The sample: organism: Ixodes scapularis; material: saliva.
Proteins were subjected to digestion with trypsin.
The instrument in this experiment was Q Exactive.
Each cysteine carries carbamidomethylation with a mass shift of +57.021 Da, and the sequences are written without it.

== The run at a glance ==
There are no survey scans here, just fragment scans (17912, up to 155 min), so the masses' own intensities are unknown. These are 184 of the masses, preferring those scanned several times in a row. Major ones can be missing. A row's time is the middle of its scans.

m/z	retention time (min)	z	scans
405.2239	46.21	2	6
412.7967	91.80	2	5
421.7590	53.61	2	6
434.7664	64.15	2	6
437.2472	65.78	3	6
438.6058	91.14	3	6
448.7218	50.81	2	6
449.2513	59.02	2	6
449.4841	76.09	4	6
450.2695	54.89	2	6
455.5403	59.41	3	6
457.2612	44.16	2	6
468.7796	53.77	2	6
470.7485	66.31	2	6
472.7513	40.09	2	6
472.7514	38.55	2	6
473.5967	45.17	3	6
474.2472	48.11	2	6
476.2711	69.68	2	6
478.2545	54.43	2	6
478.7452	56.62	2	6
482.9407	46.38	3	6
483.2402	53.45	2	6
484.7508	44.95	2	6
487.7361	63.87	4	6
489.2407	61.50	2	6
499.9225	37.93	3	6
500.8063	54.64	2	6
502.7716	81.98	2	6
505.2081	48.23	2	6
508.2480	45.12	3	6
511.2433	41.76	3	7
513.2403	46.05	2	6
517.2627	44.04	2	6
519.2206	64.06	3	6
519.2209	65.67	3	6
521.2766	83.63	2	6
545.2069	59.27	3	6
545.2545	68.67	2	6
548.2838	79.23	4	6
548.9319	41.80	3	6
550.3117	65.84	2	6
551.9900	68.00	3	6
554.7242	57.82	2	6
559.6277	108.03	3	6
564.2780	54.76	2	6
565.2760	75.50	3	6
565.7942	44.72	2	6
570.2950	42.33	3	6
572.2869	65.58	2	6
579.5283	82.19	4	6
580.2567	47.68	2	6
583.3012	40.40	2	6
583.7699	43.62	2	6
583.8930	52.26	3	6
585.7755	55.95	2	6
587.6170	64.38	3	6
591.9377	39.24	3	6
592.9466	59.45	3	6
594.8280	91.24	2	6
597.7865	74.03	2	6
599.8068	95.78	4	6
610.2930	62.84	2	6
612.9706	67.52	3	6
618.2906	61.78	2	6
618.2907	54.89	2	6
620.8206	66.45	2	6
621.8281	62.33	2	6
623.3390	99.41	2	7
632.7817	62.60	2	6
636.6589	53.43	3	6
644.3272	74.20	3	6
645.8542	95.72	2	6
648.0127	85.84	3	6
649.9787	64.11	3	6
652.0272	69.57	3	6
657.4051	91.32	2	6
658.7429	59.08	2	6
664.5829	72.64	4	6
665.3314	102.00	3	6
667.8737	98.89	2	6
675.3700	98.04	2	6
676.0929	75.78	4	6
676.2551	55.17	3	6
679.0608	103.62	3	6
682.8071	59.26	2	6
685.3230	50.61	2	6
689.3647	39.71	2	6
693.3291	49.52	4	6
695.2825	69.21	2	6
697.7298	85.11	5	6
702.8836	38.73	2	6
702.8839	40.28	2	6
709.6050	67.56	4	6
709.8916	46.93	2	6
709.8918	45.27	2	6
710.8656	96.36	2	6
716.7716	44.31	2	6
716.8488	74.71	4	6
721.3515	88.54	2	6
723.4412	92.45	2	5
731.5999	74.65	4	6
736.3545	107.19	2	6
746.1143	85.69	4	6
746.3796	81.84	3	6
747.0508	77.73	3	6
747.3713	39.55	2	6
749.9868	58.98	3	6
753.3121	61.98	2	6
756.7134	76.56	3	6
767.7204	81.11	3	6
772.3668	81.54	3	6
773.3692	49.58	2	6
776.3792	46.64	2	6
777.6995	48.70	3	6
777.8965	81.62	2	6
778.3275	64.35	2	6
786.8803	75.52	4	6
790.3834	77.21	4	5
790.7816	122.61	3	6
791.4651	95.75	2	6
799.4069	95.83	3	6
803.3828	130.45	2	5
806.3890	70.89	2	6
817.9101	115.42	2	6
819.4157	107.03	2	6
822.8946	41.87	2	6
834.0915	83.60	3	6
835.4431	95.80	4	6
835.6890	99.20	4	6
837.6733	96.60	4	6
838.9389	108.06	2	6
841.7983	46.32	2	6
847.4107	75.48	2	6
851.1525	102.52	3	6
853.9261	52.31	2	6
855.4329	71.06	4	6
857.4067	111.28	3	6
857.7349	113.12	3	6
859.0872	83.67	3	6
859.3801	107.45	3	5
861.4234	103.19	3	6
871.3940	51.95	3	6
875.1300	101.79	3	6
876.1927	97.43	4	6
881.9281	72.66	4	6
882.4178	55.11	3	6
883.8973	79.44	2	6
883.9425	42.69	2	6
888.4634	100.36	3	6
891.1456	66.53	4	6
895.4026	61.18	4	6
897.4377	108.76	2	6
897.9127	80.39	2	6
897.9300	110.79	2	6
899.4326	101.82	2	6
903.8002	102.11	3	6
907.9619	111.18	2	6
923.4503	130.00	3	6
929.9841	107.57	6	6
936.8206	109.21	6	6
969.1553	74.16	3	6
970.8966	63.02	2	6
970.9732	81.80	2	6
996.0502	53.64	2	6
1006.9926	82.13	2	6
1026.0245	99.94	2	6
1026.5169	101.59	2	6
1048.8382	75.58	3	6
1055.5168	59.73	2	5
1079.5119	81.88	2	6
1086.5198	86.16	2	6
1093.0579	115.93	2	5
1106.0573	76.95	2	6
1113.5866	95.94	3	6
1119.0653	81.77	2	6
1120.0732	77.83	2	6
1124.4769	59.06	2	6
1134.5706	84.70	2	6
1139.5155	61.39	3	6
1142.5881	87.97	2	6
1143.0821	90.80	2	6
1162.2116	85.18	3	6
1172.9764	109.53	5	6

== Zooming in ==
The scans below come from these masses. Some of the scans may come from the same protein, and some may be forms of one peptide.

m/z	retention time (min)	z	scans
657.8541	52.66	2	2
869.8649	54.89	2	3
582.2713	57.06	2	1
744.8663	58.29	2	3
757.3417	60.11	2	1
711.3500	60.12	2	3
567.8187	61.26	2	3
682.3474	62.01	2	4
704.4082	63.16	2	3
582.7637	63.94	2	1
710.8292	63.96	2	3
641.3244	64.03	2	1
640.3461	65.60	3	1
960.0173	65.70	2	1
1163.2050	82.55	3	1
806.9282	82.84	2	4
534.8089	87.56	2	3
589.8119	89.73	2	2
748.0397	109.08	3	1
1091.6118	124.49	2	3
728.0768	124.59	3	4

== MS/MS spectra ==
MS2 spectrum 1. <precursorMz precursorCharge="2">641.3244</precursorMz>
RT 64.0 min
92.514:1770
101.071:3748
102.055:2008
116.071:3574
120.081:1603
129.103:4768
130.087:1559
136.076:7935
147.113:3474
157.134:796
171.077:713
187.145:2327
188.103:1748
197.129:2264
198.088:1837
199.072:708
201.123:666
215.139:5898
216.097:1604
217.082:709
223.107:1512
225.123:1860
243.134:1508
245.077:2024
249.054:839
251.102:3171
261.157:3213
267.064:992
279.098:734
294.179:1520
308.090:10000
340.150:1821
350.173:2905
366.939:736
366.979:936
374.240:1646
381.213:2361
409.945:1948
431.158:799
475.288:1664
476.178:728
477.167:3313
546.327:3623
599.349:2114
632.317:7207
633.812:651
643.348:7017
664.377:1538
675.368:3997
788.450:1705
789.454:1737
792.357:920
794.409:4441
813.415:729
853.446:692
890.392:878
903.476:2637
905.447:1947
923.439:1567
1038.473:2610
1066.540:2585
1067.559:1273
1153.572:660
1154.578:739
Best match: QSYDLEATLNK
Assignment confidence: fairly confident
Matched peaks: 147.113: y1, 261.157: y2, 374.240: y3, 475.288: y4, 546.327: y5, 675.368: y6, 788.450: y7, 903.476: y8, 1066.540: y9, 1153.572: y10, 216.097: b2, 129.103: y1-H2O, 130.087: y1-NH3, 198.088: b2-H2O, 199.072: b2-NH3, 476.178: b4-H2O, 477.167: b4-NH3, 890.392: b8-H2O, 101.071: a1, 188.103: a2, 632.317: precursor-H2O^2, 102.055: E immonium, 136.076: Y immonium, 789.454: y7 13C, 1154.578: y10 13C

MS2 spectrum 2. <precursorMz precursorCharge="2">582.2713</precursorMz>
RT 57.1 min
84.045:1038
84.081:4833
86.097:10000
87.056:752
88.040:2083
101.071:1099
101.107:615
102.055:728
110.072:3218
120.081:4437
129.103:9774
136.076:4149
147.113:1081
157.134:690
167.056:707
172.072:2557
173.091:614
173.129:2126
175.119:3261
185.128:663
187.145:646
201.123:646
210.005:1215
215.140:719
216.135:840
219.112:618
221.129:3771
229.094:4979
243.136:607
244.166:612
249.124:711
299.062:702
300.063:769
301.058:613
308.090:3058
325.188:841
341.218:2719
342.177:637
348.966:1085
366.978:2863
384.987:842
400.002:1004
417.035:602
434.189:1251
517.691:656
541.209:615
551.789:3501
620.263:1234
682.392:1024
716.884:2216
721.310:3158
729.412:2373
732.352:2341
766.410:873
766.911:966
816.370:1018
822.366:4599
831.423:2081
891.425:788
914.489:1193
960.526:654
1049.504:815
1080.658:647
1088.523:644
Best match: NGGLTTWDDGK
Assignment confidence: confident
Matched peaks: 147.113: y1, 434.189: y4, 620.263: y5, 721.310: y6, 822.366: y7, 1049.504: y10, 172.072: b2, 229.094: b3, 342.177: b4, 129.103: y1-H2O, 87.056: a1, 84.081: K-NH3 immonium, 86.097: L/I immonium, 88.040: D immonium, 101.107: K immonium

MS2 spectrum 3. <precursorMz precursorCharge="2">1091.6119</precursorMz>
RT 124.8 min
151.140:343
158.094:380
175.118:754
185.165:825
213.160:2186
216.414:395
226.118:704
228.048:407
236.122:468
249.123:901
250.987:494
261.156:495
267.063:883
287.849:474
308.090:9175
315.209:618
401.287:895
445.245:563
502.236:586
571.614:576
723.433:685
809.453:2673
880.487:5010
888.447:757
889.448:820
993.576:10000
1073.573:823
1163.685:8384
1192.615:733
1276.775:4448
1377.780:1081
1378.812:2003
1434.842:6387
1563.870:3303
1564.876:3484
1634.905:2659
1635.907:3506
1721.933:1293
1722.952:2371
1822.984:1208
Best match: LVFTSAEGTLAVLASSAYLLR
Assignment confidence: confident
Matched peaks: 175.118: y1, 401.287: y3, 809.453: y7, 880.487: y8, 993.576: y9, 1163.685: y11, 1276.775: y12, 1434.842: y14, 1563.870: y15, 1634.905: y16, 1721.933: y17, 1822.984: y18, 213.160: b2, 158.094: y1-NH3, 888.447: b9-H2O, 185.165: a2, 249.123: int FT, 889.448: b9-H2O 13C, 1564.876: y15 13C, 1635.907: y16 13C

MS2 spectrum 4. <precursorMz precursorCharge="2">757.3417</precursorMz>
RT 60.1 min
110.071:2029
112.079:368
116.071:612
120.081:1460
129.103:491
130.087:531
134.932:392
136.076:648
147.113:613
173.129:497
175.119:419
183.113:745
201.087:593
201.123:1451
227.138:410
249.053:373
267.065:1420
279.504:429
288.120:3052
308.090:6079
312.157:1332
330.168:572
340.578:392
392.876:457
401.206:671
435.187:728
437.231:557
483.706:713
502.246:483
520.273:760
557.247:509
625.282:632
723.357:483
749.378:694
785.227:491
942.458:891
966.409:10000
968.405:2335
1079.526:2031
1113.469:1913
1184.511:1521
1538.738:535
Best match: ISEAFPEDEGEYK
Assignment confidence: confident
Matched peaks: 147.113: y1, 625.282: y5, 435.187: y7^2, 966.409: y8, 483.706: y8^2, 1113.469: y9, 557.247: y9^2, 1184.511: y10, 201.123: b2, 330.168: b3, 401.206: b4, 129.103: y1-H2O, 130.087: y1-NH3, 183.113: b2-H2O, 312.157: b3-H2O, 173.129: a2, 201.087: int EA, 288.120: int SEA, 120.081: F immonium, 136.076: Y immonium

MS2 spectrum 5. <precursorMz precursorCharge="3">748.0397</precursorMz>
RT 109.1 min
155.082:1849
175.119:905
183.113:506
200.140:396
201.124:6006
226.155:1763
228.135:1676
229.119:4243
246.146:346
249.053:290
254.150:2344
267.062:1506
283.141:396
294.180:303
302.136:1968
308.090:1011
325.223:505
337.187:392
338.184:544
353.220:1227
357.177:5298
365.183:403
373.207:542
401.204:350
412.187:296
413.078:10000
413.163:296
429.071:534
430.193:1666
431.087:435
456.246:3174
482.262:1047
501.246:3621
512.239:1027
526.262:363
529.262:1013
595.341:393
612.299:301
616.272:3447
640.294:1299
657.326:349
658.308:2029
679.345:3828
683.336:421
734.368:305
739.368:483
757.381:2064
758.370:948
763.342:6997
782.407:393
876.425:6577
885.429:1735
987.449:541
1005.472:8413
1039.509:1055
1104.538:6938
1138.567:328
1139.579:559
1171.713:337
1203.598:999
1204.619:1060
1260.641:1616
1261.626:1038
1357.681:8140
Best match: DLQVSDVQPGVVELFDYYR
Assignment confidence: confident
Matched peaks: 175.119: y1, 338.184: y2, 501.246: y3, 616.272: y4, 763.342: y5, 876.425: y6, 1005.472: y7, 1104.538: y8, 1203.598: y9, 1357.681: y11, 679.345: y11^2, 229.119: b2, 357.177: b3, 456.246: b4, 658.308: b6, 757.381: b7, 885.429: b8, 1039.509: b10, 1138.567: b11, 987.449: y7-H2O, 734.368: y12-H2O^2, 640.294: b6-H2O, 739.368: b7-H2O, 201.124: a2, 155.082: int PG, 200.140: int QV-CO, 228.135: int QV, 254.150: int PGV, 283.141: int QPG, 302.136: int VSD, 353.220: int PGVV, 401.204: int VSDV, 430.193: int QVSD, 482.262: int PGVVE

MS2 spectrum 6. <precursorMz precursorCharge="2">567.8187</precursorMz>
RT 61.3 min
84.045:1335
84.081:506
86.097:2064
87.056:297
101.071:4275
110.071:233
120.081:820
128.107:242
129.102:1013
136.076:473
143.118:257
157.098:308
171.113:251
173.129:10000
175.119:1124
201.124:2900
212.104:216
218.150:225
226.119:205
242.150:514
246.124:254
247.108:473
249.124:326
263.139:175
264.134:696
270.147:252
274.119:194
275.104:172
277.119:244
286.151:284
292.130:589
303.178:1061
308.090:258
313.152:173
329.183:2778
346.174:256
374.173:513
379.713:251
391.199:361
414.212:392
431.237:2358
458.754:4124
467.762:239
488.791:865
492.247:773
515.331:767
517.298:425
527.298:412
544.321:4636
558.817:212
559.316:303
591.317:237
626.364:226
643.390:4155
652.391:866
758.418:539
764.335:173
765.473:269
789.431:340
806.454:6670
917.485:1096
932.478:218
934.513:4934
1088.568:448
Best match: SIQYVLQQR
Assignment confidence: confident
Matched peaks: 175.119: y1, 303.178: y2, 431.237: y3, 544.321: y4, 643.390: y5, 806.454: y6, 934.513: y7, 467.762: y7^2, 201.124: b2, 329.183: b3, 492.247: b4, 591.317: b5, 286.151: y2-NH3, 414.212: y3-NH3, 527.298: y4-NH3, 626.364: y5-NH3, 789.431: y6-NH3, 917.485: y7-NH3, 173.129: a2, 558.817: precursor-H2O^2, 242.150: int IQ, 263.139: int YV, 264.134: int QY-CO, 292.130: int QY, 391.199: int QYV, 84.045: Q-NH3 immonium, 86.097: L/I immonium, 101.071: Q immonium, 136.076: Y immonium

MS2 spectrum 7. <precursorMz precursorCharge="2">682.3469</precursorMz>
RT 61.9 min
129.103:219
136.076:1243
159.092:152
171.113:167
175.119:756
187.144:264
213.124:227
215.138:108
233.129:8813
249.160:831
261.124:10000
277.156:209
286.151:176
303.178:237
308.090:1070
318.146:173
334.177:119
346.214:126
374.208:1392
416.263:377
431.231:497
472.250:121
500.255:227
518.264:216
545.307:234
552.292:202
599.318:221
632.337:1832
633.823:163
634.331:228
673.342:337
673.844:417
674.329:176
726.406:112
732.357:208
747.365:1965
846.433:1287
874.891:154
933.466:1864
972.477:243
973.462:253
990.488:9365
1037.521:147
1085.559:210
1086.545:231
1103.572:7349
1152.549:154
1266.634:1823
Best match: PYIGSVDSEIQR
Assignment confidence: confident
Matched peaks: 175.119: y1, 303.178: y2, 416.263: y3, 545.307: y4, 632.337: y5, 747.365: y6, 846.433: y7, 933.466: y8, 990.488: y9, 1103.572: y10, 552.292: y10^2, 1266.634: y11, 633.823: y11^2, 261.124: b2, 374.208: b3, 431.231: b4, 518.264: b5, 732.357: b7, 286.151: y2-NH3, 972.477: y9-H2O, 973.462: y9-NH3, 1085.559: y10-H2O, 1086.545: y10-NH3, 500.255: b5-H2O, 599.318: b6-H2O, 233.129: a2, 346.214: a3, 673.342: precursor-H2O^2, 171.113: int IG, 249.160: int YI-CO, 277.156: int YI, 334.177: int YIG, 136.076: Y immonium, 673.844: precursor-H2O^2 13C

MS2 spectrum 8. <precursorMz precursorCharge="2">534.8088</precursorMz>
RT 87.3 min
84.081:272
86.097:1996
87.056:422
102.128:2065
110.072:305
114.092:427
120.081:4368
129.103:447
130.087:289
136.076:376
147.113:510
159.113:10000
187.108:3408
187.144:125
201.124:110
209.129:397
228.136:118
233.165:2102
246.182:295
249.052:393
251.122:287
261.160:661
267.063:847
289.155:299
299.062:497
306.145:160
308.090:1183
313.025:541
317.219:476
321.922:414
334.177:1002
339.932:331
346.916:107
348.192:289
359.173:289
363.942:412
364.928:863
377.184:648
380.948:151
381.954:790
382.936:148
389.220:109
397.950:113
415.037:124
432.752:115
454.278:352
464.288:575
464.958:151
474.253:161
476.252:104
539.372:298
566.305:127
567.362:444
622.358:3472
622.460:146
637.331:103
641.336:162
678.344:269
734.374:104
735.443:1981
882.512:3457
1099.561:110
Best match: SVFLSAFAVK
Assignment confidence: confident
Matched peaks: 147.113: y1, 246.182: y2, 317.219: y3, 464.288: y4, 622.358: y6, 735.443: y7, 882.512: y8, 187.108: b2, 334.177: b3, 129.103: y1-H2O, 130.087: y1-NH3, 432.752: y8-H2O^2, 159.113: a2, 201.124: int LS, 233.165: int FL-CO, 261.160: int FL, 306.145: int SAF, 348.192: int FLS, 377.184: int SAFA, 389.220: int AFAV, 84.081: K-NH3 immonium, 86.097: L/I immonium, 120.081: F immonium

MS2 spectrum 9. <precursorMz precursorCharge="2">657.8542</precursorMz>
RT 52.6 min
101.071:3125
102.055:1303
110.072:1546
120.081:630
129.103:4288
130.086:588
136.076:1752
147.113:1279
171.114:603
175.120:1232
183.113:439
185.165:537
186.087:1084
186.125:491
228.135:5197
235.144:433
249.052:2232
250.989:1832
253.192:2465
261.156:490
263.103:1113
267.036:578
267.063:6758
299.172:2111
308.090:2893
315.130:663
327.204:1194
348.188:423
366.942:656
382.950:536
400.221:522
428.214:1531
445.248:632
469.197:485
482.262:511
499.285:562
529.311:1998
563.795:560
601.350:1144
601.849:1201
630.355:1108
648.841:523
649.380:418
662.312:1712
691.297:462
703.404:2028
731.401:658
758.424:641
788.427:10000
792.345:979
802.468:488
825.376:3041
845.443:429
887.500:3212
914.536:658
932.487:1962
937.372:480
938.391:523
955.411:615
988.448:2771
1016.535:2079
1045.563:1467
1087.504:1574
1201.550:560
Best match: LGQEVGTTPSIGR
Assignment confidence: confident
Matched peaks: 175.120: y1, 529.311: y5, 630.355: y6, 731.401: y7, 788.427: y8, 887.500: y9, 1016.535: y10, 171.114: b2, 299.172: b3, 428.214: b4, 563.795: y11-H2O^2, 400.221: a4, 648.841: precursor-H2O^2, 315.130: int GQE, 101.071: Q immonium, 102.055: E immonium

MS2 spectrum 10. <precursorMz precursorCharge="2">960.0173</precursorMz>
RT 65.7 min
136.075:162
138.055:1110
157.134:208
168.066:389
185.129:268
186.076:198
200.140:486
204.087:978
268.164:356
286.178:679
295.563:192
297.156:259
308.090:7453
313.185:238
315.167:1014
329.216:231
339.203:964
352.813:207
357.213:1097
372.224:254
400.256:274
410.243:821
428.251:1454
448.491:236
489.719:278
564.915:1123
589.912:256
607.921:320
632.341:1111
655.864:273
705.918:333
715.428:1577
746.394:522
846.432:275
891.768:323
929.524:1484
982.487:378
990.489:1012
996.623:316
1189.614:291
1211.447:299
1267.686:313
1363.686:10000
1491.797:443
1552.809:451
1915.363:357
Against scan 7, the neutral mass is about 555.34 Da heavier. Recurring here: that scan's y5, y7 and y9.
Best match: ALTAAKPYIGSVDSEIQR
Assignment confidence: fairly confident
Matched peaks: 632.341: y5, 846.432: y7, 990.489: y9, 1363.686: y12, 1491.797: y13, 746.394: y13^2, 185.129: b2, 286.178: b3, 357.213: b4, 428.251: b5, 268.164: b3-H2O, 339.203: b4-H2O, 410.243: b5-H2O, 157.134: a2, 329.216: a4, 400.256: a5, 200.140: int AK, 372.224: int TAAK, 136.075: Y immonium

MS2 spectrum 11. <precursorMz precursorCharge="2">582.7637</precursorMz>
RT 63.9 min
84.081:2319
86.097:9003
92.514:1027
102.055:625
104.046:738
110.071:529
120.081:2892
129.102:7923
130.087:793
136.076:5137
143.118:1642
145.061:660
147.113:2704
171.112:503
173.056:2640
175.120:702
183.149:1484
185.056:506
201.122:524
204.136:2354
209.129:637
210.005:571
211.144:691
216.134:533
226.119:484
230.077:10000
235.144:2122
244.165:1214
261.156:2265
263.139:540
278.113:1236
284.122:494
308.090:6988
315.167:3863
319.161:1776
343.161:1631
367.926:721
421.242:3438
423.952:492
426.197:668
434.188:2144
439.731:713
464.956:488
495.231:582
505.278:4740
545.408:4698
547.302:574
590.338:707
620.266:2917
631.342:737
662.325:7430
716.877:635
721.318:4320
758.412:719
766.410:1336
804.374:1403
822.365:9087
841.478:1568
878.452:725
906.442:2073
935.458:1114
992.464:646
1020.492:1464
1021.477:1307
Compared with scan 2, the neutral mass is about 0.98 Da heavier. Shared peaks include scan 2's y1, y4, y5, y6 and y7. Moved by the same mass: that scan's b2 to 173.056, b3 to 230.077, b4 to 343.161.
Best match: N(+0.98)GGLTTWDDGK
Assignment confidence: confident
Matched peaks: 147.113: y1, 204.136: y2, 319.161: y3, 434.188: y4, 620.266: y5, 721.318: y6, 822.365: y7, 935.458: y8, 992.464: y9, 173.056: b2, 230.077: b3, 343.161: b4, 129.102: y1-H2O, 130.087: y1-NH3, 426.197: b5-H2O, 145.061: a2, 315.167: a4, 84.081: K-NH3 immonium, 86.097: L/I immonium

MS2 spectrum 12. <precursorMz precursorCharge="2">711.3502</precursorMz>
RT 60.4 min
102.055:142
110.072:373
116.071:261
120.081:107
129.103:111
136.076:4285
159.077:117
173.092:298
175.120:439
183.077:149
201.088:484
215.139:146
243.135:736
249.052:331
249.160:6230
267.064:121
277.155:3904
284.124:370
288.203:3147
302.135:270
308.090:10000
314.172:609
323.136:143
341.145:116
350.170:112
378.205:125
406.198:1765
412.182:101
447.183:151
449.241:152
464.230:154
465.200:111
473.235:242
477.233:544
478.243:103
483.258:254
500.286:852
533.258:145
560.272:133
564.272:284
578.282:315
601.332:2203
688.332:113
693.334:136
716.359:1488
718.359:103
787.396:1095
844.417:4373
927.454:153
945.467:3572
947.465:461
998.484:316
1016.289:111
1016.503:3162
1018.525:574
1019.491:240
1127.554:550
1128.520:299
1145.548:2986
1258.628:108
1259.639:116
Best match: YLEATGADTPDLR
Assignment confidence: confident
Matched peaks: 175.120: y1, 288.203: y2, 500.286: y4, 601.332: y5, 716.359: y6, 787.396: y7, 844.417: y8, 945.467: y9, 473.235: y9^2, 1016.503: y10, 1145.548: y11, 1258.628: y12, 277.155: b2, 406.198: b3, 477.233: b4, 578.282: b5, 483.258: y4-NH3, 350.170: y6-NH3^2, 927.454: y9-H2O, 464.230: y9-H2O^2, 998.484: y10-H2O, 1128.520: y11-NH3, 564.272: y11-H2O^2, 560.272: b5-H2O, 688.332: b7-H2O, 249.160: a2, 378.205: a3, 449.241: a4, 159.077: int TG, 173.092: int AT, 183.077: int EA-H2O, 201.088: int EA, 215.139: int LE-CO, 243.135: int LE, 284.124: int EAT-H2O, 302.135: int EAT, 314.172: int LEA, 102.055: E immonium, 136.076: Y immonium, 1259.639: y12 13C

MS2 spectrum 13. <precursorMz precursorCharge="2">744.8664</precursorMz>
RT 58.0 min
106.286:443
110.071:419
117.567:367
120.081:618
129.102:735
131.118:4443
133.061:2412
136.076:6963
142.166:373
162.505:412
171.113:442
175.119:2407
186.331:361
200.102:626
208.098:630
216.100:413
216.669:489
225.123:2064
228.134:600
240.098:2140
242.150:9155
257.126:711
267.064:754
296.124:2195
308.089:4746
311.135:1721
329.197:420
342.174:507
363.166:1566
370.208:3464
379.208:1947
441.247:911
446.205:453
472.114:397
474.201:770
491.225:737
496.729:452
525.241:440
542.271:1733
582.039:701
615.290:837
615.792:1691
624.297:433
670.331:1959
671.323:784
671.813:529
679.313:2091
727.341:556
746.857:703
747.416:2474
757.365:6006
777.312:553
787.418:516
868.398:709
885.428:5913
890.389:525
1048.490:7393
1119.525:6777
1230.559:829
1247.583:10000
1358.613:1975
Best match: IQQAYQSQYGFR
Assignment confidence: confident
Matched peaks: 175.119: y1, 379.208: y3, 542.271: y4, 670.331: y5, 757.365: y6, 885.428: y7, 1048.490: y8, 1119.525: y9, 1247.583: y10, 624.297: y10^2, 242.150: b2, 370.208: b3, 441.247: b4, 525.241: y4-NH3, 868.398: y7-NH3, 1230.559: y10-NH3, 615.290: y10-H2O^2, 1358.613: y11-NH3, 679.313: y11-H2O^2, 225.123: b2-NH3, 200.102: int QA, 216.100: int QS, 257.126: int QQ, 363.166: int QAY, 491.225: int QQAY, 120.081: F immonium, 136.076: Y immonium

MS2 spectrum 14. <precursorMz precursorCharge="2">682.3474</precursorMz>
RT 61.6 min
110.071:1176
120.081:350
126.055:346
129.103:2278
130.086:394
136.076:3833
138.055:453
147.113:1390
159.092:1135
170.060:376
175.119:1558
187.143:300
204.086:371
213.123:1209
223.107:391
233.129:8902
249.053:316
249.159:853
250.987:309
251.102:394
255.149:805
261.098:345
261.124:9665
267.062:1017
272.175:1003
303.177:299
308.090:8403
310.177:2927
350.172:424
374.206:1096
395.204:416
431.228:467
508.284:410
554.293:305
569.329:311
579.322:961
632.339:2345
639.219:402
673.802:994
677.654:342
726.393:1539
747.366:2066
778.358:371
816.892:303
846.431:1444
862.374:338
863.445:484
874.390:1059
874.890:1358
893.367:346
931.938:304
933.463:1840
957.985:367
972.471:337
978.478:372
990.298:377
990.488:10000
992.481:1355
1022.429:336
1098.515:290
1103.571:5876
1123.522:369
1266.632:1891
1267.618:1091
Same precursor as scan 7 and at about the same time. Recurring here: that scan's y2, y5, y6, y7, y8, y9, y10 and y11.
Best match: PYIGSVDSEIQR
Assignment confidence: confident
Matched peaks: 175.119: y1, 303.177: y2, 632.339: y5, 747.366: y6, 846.431: y7, 933.463: y8, 990.488: y9, 1103.571: y10, 1266.632: y11, 261.124: b2, 374.206: b3, 431.228: b4, 972.471: y9-H2O, 233.129: a2, 136.076: Y immonium

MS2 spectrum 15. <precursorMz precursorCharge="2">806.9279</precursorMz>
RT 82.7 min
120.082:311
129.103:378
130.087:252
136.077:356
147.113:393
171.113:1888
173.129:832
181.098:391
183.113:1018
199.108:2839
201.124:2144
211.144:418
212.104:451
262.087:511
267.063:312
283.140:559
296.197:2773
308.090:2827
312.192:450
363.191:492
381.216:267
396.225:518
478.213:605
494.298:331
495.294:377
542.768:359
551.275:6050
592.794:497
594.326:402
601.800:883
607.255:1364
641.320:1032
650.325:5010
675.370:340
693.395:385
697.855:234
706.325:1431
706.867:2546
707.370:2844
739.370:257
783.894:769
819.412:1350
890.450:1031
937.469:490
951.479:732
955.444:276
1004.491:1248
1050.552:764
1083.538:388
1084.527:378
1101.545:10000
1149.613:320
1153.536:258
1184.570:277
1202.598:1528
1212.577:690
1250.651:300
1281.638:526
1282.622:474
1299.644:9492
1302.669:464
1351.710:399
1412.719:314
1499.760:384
Best match: ISLPTPNALVEDSEK
Assignment confidence: confident
Matched peaks: 147.113: y1, 363.191: y3, 478.213: y4, 607.255: y5, 706.325: y6, 819.412: y7, 890.450: y8, 1004.491: y9, 1101.545: y10, 551.275: y10^2, 1202.598: y11, 601.800: y11^2, 1299.644: y12, 650.325: y12^2, 1412.719: y13, 706.867: y13^2, 1499.760: y14, 201.124: b2, 1250.651: b12, 129.103: y1-H2O, 130.087: y1-NH3, 1083.538: y10-H2O, 1084.527: y10-NH3, 542.768: y10-NH3^2, 1184.570: y11-H2O, 592.794: y11-H2O^2, 1281.638: y12-H2O, 1282.622: y12-NH3, 641.320: y12-H2O^2, 697.855: y13-H2O^2, 183.113: b2-H2O, 296.197: b3-H2O, 494.298: b5-H2O, 173.129: a2, 171.113: int PT-CO, 181.098: int PT-H2O, 199.108: int PT, 211.144: int LP, 212.104: int PN, 283.140: int PNA, 312.192: int LPT, 396.225: int PNAL, 495.294: int PNALV, 594.326: int PTPNAL, 707.370: y13^2 13C

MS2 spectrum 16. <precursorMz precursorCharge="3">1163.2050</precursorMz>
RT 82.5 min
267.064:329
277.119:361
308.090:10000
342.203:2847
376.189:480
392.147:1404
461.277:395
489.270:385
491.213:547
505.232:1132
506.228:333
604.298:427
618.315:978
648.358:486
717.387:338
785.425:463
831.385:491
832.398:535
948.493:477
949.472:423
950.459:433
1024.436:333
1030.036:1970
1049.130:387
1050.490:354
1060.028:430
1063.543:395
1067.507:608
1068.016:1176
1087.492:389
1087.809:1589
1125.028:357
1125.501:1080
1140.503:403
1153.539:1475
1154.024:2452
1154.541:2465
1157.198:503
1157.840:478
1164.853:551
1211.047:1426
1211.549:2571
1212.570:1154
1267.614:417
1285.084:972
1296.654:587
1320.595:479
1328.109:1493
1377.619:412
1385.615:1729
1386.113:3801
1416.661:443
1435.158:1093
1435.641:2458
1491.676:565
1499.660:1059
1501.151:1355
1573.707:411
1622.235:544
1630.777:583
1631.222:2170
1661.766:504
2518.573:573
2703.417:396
Best match: unassigned

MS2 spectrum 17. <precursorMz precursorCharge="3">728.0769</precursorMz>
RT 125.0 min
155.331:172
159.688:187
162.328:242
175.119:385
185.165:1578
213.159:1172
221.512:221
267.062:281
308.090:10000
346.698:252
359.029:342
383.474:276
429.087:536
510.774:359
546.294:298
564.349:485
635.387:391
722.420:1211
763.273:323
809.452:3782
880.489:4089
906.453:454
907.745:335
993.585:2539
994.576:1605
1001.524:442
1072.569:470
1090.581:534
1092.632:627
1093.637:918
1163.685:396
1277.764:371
The same neutral mass as scan 3, in a different charge state and at about the same time. The peaks in common include scan 3's b2, y1, y7, y8, y9 and y11.
Best match: LVFTSAEGTLAVLASSAYLLR
Assignment confidence: confident
Matched peaks: 175.119: y1, 564.349: y4, 635.387: y5, 722.420: y6, 809.452: y7, 880.489: y8, 993.585: y9, 1092.632: y10, 1163.685: y11, 213.159: b2, 906.453: b9, 1090.581: b11, 1001.524: b10-H2O, 1072.569: b11-H2O, 185.165: a2

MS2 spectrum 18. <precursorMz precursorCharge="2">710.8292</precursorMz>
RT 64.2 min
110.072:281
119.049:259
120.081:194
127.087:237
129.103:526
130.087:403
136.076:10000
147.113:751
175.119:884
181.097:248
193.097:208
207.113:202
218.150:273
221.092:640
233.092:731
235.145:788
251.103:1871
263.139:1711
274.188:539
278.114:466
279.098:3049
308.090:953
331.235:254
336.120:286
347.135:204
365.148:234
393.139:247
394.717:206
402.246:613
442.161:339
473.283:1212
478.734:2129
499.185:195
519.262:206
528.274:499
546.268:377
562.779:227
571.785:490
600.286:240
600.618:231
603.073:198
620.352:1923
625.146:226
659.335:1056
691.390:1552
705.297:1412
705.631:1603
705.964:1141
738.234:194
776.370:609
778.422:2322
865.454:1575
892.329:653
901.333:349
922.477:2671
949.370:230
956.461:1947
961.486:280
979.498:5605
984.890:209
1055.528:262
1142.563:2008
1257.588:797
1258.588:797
Best match: YDYGGSSAFAQVR
Assignment confidence: leaning
Matched peaks: 175.119: y1, 274.188: y2, 402.246: y3, 473.283: y4, 620.352: y5, 691.390: y6, 778.422: y7, 865.454: y8, 922.477: y9, 979.498: y10, 1142.563: y11, 571.785: y11^2, 1257.588: y12, 279.098: b2, 442.161: b3, 499.185: b4, 961.486: y10-H2O, 562.779: y11-H2O^2, 251.103: a2, 193.097: int YG-CO, 221.092: int YG, 278.114: int YGG, 336.120: int DYG, 365.148: int YGGS, 393.139: int DYGG, 120.081: F immonium, 136.076: Y immonium, 1258.588: y12 13C

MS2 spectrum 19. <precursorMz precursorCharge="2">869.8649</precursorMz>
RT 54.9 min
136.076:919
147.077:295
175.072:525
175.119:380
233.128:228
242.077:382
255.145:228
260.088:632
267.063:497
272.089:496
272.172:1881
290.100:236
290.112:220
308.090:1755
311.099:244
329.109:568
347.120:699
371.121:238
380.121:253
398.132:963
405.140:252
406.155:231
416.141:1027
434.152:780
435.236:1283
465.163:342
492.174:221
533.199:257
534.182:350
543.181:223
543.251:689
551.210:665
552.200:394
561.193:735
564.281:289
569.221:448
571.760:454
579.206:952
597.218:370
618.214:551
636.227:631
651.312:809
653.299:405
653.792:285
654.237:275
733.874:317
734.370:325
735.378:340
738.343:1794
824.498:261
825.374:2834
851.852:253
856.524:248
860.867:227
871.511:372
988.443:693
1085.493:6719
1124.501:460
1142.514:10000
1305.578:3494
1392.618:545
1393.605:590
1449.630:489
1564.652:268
Best match: SSDGSYGPYSSSEYPR
Assignment confidence: confident
Matched peaks: 175.119: y1, 272.172: y2, 435.236: y3, 564.281: y4, 651.312: y5, 738.343: y6, 825.374: y7, 988.443: y8, 1085.493: y9, 543.251: y9^2, 1142.514: y10, 571.760: y10^2, 1305.578: y11, 653.299: y11^2, 1392.618: y12, 1449.630: y13, 1564.652: y14, 175.072: b2, 290.100: b3, 347.120: b4, 434.152: b5, 597.218: b6, 654.237: b7, 255.145: y2-NH3, 1124.501: y10-H2O, 272.089: b3-H2O, 329.109: b4-H2O, 416.141: b5-H2O, 579.206: b6-H2O, 636.227: b7-H2O, 147.077: a2, 406.155: a5, 569.221: a6, 860.867: precursor-H2O^2, 242.077: int SDG-H2O, 260.088: int SDG, 136.076: Y immonium

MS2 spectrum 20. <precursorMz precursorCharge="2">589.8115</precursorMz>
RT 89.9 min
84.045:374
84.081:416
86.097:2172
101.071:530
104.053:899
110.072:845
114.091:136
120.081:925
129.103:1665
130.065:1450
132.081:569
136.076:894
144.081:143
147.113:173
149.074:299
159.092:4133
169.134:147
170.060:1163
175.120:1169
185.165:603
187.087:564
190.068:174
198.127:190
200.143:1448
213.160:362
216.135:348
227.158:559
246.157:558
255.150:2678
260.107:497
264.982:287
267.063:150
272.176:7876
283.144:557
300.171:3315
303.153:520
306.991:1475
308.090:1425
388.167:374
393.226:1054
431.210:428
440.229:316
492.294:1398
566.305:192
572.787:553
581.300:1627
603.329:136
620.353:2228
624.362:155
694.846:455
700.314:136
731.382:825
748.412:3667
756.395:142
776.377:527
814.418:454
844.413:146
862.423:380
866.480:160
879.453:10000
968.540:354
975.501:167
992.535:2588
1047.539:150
Best match: WLMQQVFAR
Assignment confidence: confident
Matched peaks: 175.120: y1, 246.157: y2, 393.226: y3, 492.294: y4, 620.353: y5, 748.412: y6, 879.453: y7, 440.229: y7^2, 992.535: y8, 300.171: b2, 431.210: b3, 603.329: y5-NH3, 731.382: y6-NH3, 862.423: y7-NH3, 975.501: y8-NH3, 272.176: a2, 581.300: precursor-NH3^2, 260.107: int MQ, 388.167: int MQQ, 84.045: Q-NH3 immonium, 86.097: L/I immonium, 101.071: Q immonium, 104.053: M immonium, 120.081: F immonium, 159.092: W immonium

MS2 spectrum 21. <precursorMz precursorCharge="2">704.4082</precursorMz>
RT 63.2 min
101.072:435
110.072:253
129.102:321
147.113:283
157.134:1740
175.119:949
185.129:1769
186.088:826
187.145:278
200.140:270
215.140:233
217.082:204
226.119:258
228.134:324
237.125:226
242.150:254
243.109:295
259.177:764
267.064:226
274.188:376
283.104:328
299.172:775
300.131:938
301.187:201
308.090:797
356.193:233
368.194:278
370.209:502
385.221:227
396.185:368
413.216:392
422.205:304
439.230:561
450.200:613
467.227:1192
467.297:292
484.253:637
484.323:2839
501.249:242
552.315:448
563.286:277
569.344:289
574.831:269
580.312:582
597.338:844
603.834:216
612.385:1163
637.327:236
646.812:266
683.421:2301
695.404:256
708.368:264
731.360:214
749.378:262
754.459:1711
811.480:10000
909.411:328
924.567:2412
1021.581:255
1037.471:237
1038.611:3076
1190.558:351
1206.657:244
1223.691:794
Best match: ALGQNLGAAQPIVR
Assignment confidence: confident
Matched peaks: 175.119: y1, 274.188: y2, 484.323: y4, 612.385: y5, 683.421: y6, 754.459: y7, 811.480: y8, 924.567: y9, 1038.611: y10, 1223.691: y12, 185.129: b2, 242.150: b3, 370.209: b4, 484.253: b5, 597.338: b6, 467.297: y4-NH3, 1021.581: y10-NH3, 1206.657: y12-NH3, 603.834: y12-NH3^2, 467.227: b5-NH3, 580.312: b6-NH3, 637.327: b7-NH3, 708.368: b8-NH3, 157.134: a2, 569.344: a6, 695.404: precursor-H2O^2, 186.088: int GQ, 200.140: int NL-CO, 226.119: int QP, 228.134: int NL, 243.109: int QN, 299.172: int LGQ, 300.131: int GQN, 356.193: int QNL, 368.194: int AAQP, 413.216: int LGQN, 101.072: Q immonium

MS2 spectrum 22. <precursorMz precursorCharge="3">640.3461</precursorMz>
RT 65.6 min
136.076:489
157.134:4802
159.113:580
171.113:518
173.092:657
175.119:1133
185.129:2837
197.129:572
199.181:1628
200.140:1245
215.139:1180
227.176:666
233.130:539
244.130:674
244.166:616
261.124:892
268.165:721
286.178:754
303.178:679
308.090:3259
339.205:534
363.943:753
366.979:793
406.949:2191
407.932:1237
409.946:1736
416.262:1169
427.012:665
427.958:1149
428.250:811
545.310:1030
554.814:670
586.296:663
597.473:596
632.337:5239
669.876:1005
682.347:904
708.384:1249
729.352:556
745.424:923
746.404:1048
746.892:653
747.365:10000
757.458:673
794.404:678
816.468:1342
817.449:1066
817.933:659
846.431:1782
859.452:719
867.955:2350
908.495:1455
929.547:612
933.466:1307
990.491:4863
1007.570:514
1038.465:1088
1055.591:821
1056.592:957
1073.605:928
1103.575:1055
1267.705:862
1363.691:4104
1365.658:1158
Same neutral mass as scan 10, at another charge and at about the same time. Shared peaks include that scan's b2, b3, b5, y5, y7, y9, y12 and y13^2.
Best match: ALTAAKPYIGSVDSEIQR
Assignment confidence: confident
Matched peaks: 175.119: y1, 303.178: y2, 416.262: y3, 545.310: y4, 632.337: y5, 747.365: y6, 846.431: y7, 933.466: y8, 990.491: y9, 1103.575: y10, 1363.691: y12, 682.347: y12^2, 746.404: y13^2, 867.955: y16^2, 185.129: b2, 286.178: b3, 428.250: b5, 816.468: b8, 929.547: b9, 1073.605: b11, 729.352: y6-H2O, 859.452: y16-NH3^2, 268.165: b3-H2O, 339.205: b4-H2O, 1055.591: b11-H2O, 157.134: a2, 171.113: int IG, 173.092: int TA, 197.129: int LT-H2O, 200.140: int AK, 215.139: int LT, 233.130: int PY-CO, 244.130: int TAA, 261.124: int PY, 136.076: Y immonium, 1056.592: b11-H2O 13C

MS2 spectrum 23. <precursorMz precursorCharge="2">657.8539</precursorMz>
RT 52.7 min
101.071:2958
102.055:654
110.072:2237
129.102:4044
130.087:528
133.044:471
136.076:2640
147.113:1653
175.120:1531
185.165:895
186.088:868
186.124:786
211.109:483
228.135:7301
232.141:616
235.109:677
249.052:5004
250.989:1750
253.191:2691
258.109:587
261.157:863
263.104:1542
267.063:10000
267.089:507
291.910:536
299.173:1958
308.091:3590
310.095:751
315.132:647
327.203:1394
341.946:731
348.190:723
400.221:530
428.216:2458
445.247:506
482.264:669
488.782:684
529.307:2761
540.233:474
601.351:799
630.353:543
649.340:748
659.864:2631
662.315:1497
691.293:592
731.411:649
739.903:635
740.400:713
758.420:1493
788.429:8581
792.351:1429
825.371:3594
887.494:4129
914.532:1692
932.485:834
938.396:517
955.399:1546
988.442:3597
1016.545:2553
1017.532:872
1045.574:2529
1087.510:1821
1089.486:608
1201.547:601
Same precursor as scan 9 and at about the same time. Recurring here: scan 9's b4, y1, y5, y6, y7, y8, y9 and y10.
Best match: LGQEVGTTPSIGR
Assignment confidence: confident
Matched peaks: 175.120: y1, 232.141: y2, 529.307: y5, 630.353: y6, 731.411: y7, 788.429: y8, 887.494: y9, 1016.545: y10, 299.173: b3, 428.216: b4, 400.221: a4, 649.340: precursor-NH3^2, 315.132: int GQE, 101.071: Q immonium, 102.055: E immonium

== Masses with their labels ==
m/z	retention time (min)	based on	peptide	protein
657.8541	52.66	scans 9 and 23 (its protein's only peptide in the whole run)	LGQEVGTTPSIGR	Serine protease, putative (B7QHK1) (rests on one peptide)
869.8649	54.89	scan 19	SSDGSYGPYSSSEYPR	Putative alpha-macroglobulin (A0A4D5RM39)
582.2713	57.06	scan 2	NGGLTTWDDGK	Putative alpha-macroglobulin (A0A4D5RM39)
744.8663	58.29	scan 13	IQQAYQSQYGFR	Putative alpha-macroglobulin (A0A4D5RM39)
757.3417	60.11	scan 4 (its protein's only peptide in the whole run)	ISEAFPEDEGEYK	Kettin, putative (B7PGA6) (rests on one peptide)
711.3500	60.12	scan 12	YLEATGADTPDLR	Putative alpha-macroglobulin (A0A4D5RM39)
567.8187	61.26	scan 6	SIQYVLQQR	Putative alpha-macroglobulin (A0A4D5RM39)
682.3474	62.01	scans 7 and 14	PYIGSVDSEIQR	Putative alpha-macroglobulin (A0A4D5RM39)
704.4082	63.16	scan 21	ALGQNLGAAQPIVR	Putative alpha-macroglobulin (A0A4D5RM39)
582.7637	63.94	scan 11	N(+0.98)GGLTTWDDGK	Putative alpha-macroglobulin (A0A4D5RM39)
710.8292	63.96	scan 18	YDYGGSSAFAQVR (uncertain)	-
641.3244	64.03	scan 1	QSYDLEATLNK	Putative alpha-macroglobulin (A0A4D5RM39)
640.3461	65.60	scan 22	ALTAAKPYIGSVDSEIQR	Putative alpha-macroglobulin (A0A4D5RM39)
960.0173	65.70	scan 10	ALTAAKPYIGSVDSEIQR	Putative alpha-macroglobulin (A0A4D5RM39)
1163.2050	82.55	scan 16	not assigned	-
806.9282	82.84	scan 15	ISLPTPNALVEDSEK	Putative alpha-macroglobulin (A0A4D5RM39)
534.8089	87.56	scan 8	SVFLSAFAVK	Putative alpha-macroglobulin (A0A4D5RM39)
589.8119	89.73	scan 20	WLMQQVFAR	Putative alpha-macroglobulin (A0A4D5RM39)
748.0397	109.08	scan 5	DLQVSDVQPGVVELFDYYR	Putative alpha-macroglobulin (A0A4D5RM39)
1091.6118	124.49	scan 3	LVFTSAEGTLAVLASSAYLLR	Putative alpha-macroglobulin (A0A4D5RM39)
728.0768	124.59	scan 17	LVFTSAEGTLAVLASSAYLLR	Putative alpha-macroglobulin (A0A4D5RM39)

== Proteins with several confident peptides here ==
- Scans 1, 2, 3, 5, 6, 7, 8, 10, 11, 12, 13, 14, 15, 17, 19, 20, 21 and 22: 14 peptides of Putative alpha-macroglobulin (A0A4D5RM39). These scans cover residues 1028-1042, 1064-1097, 1104-1168, 1261-1271, 1284-1306, 1372-1382 and 1495-1513 of its 1550 residues.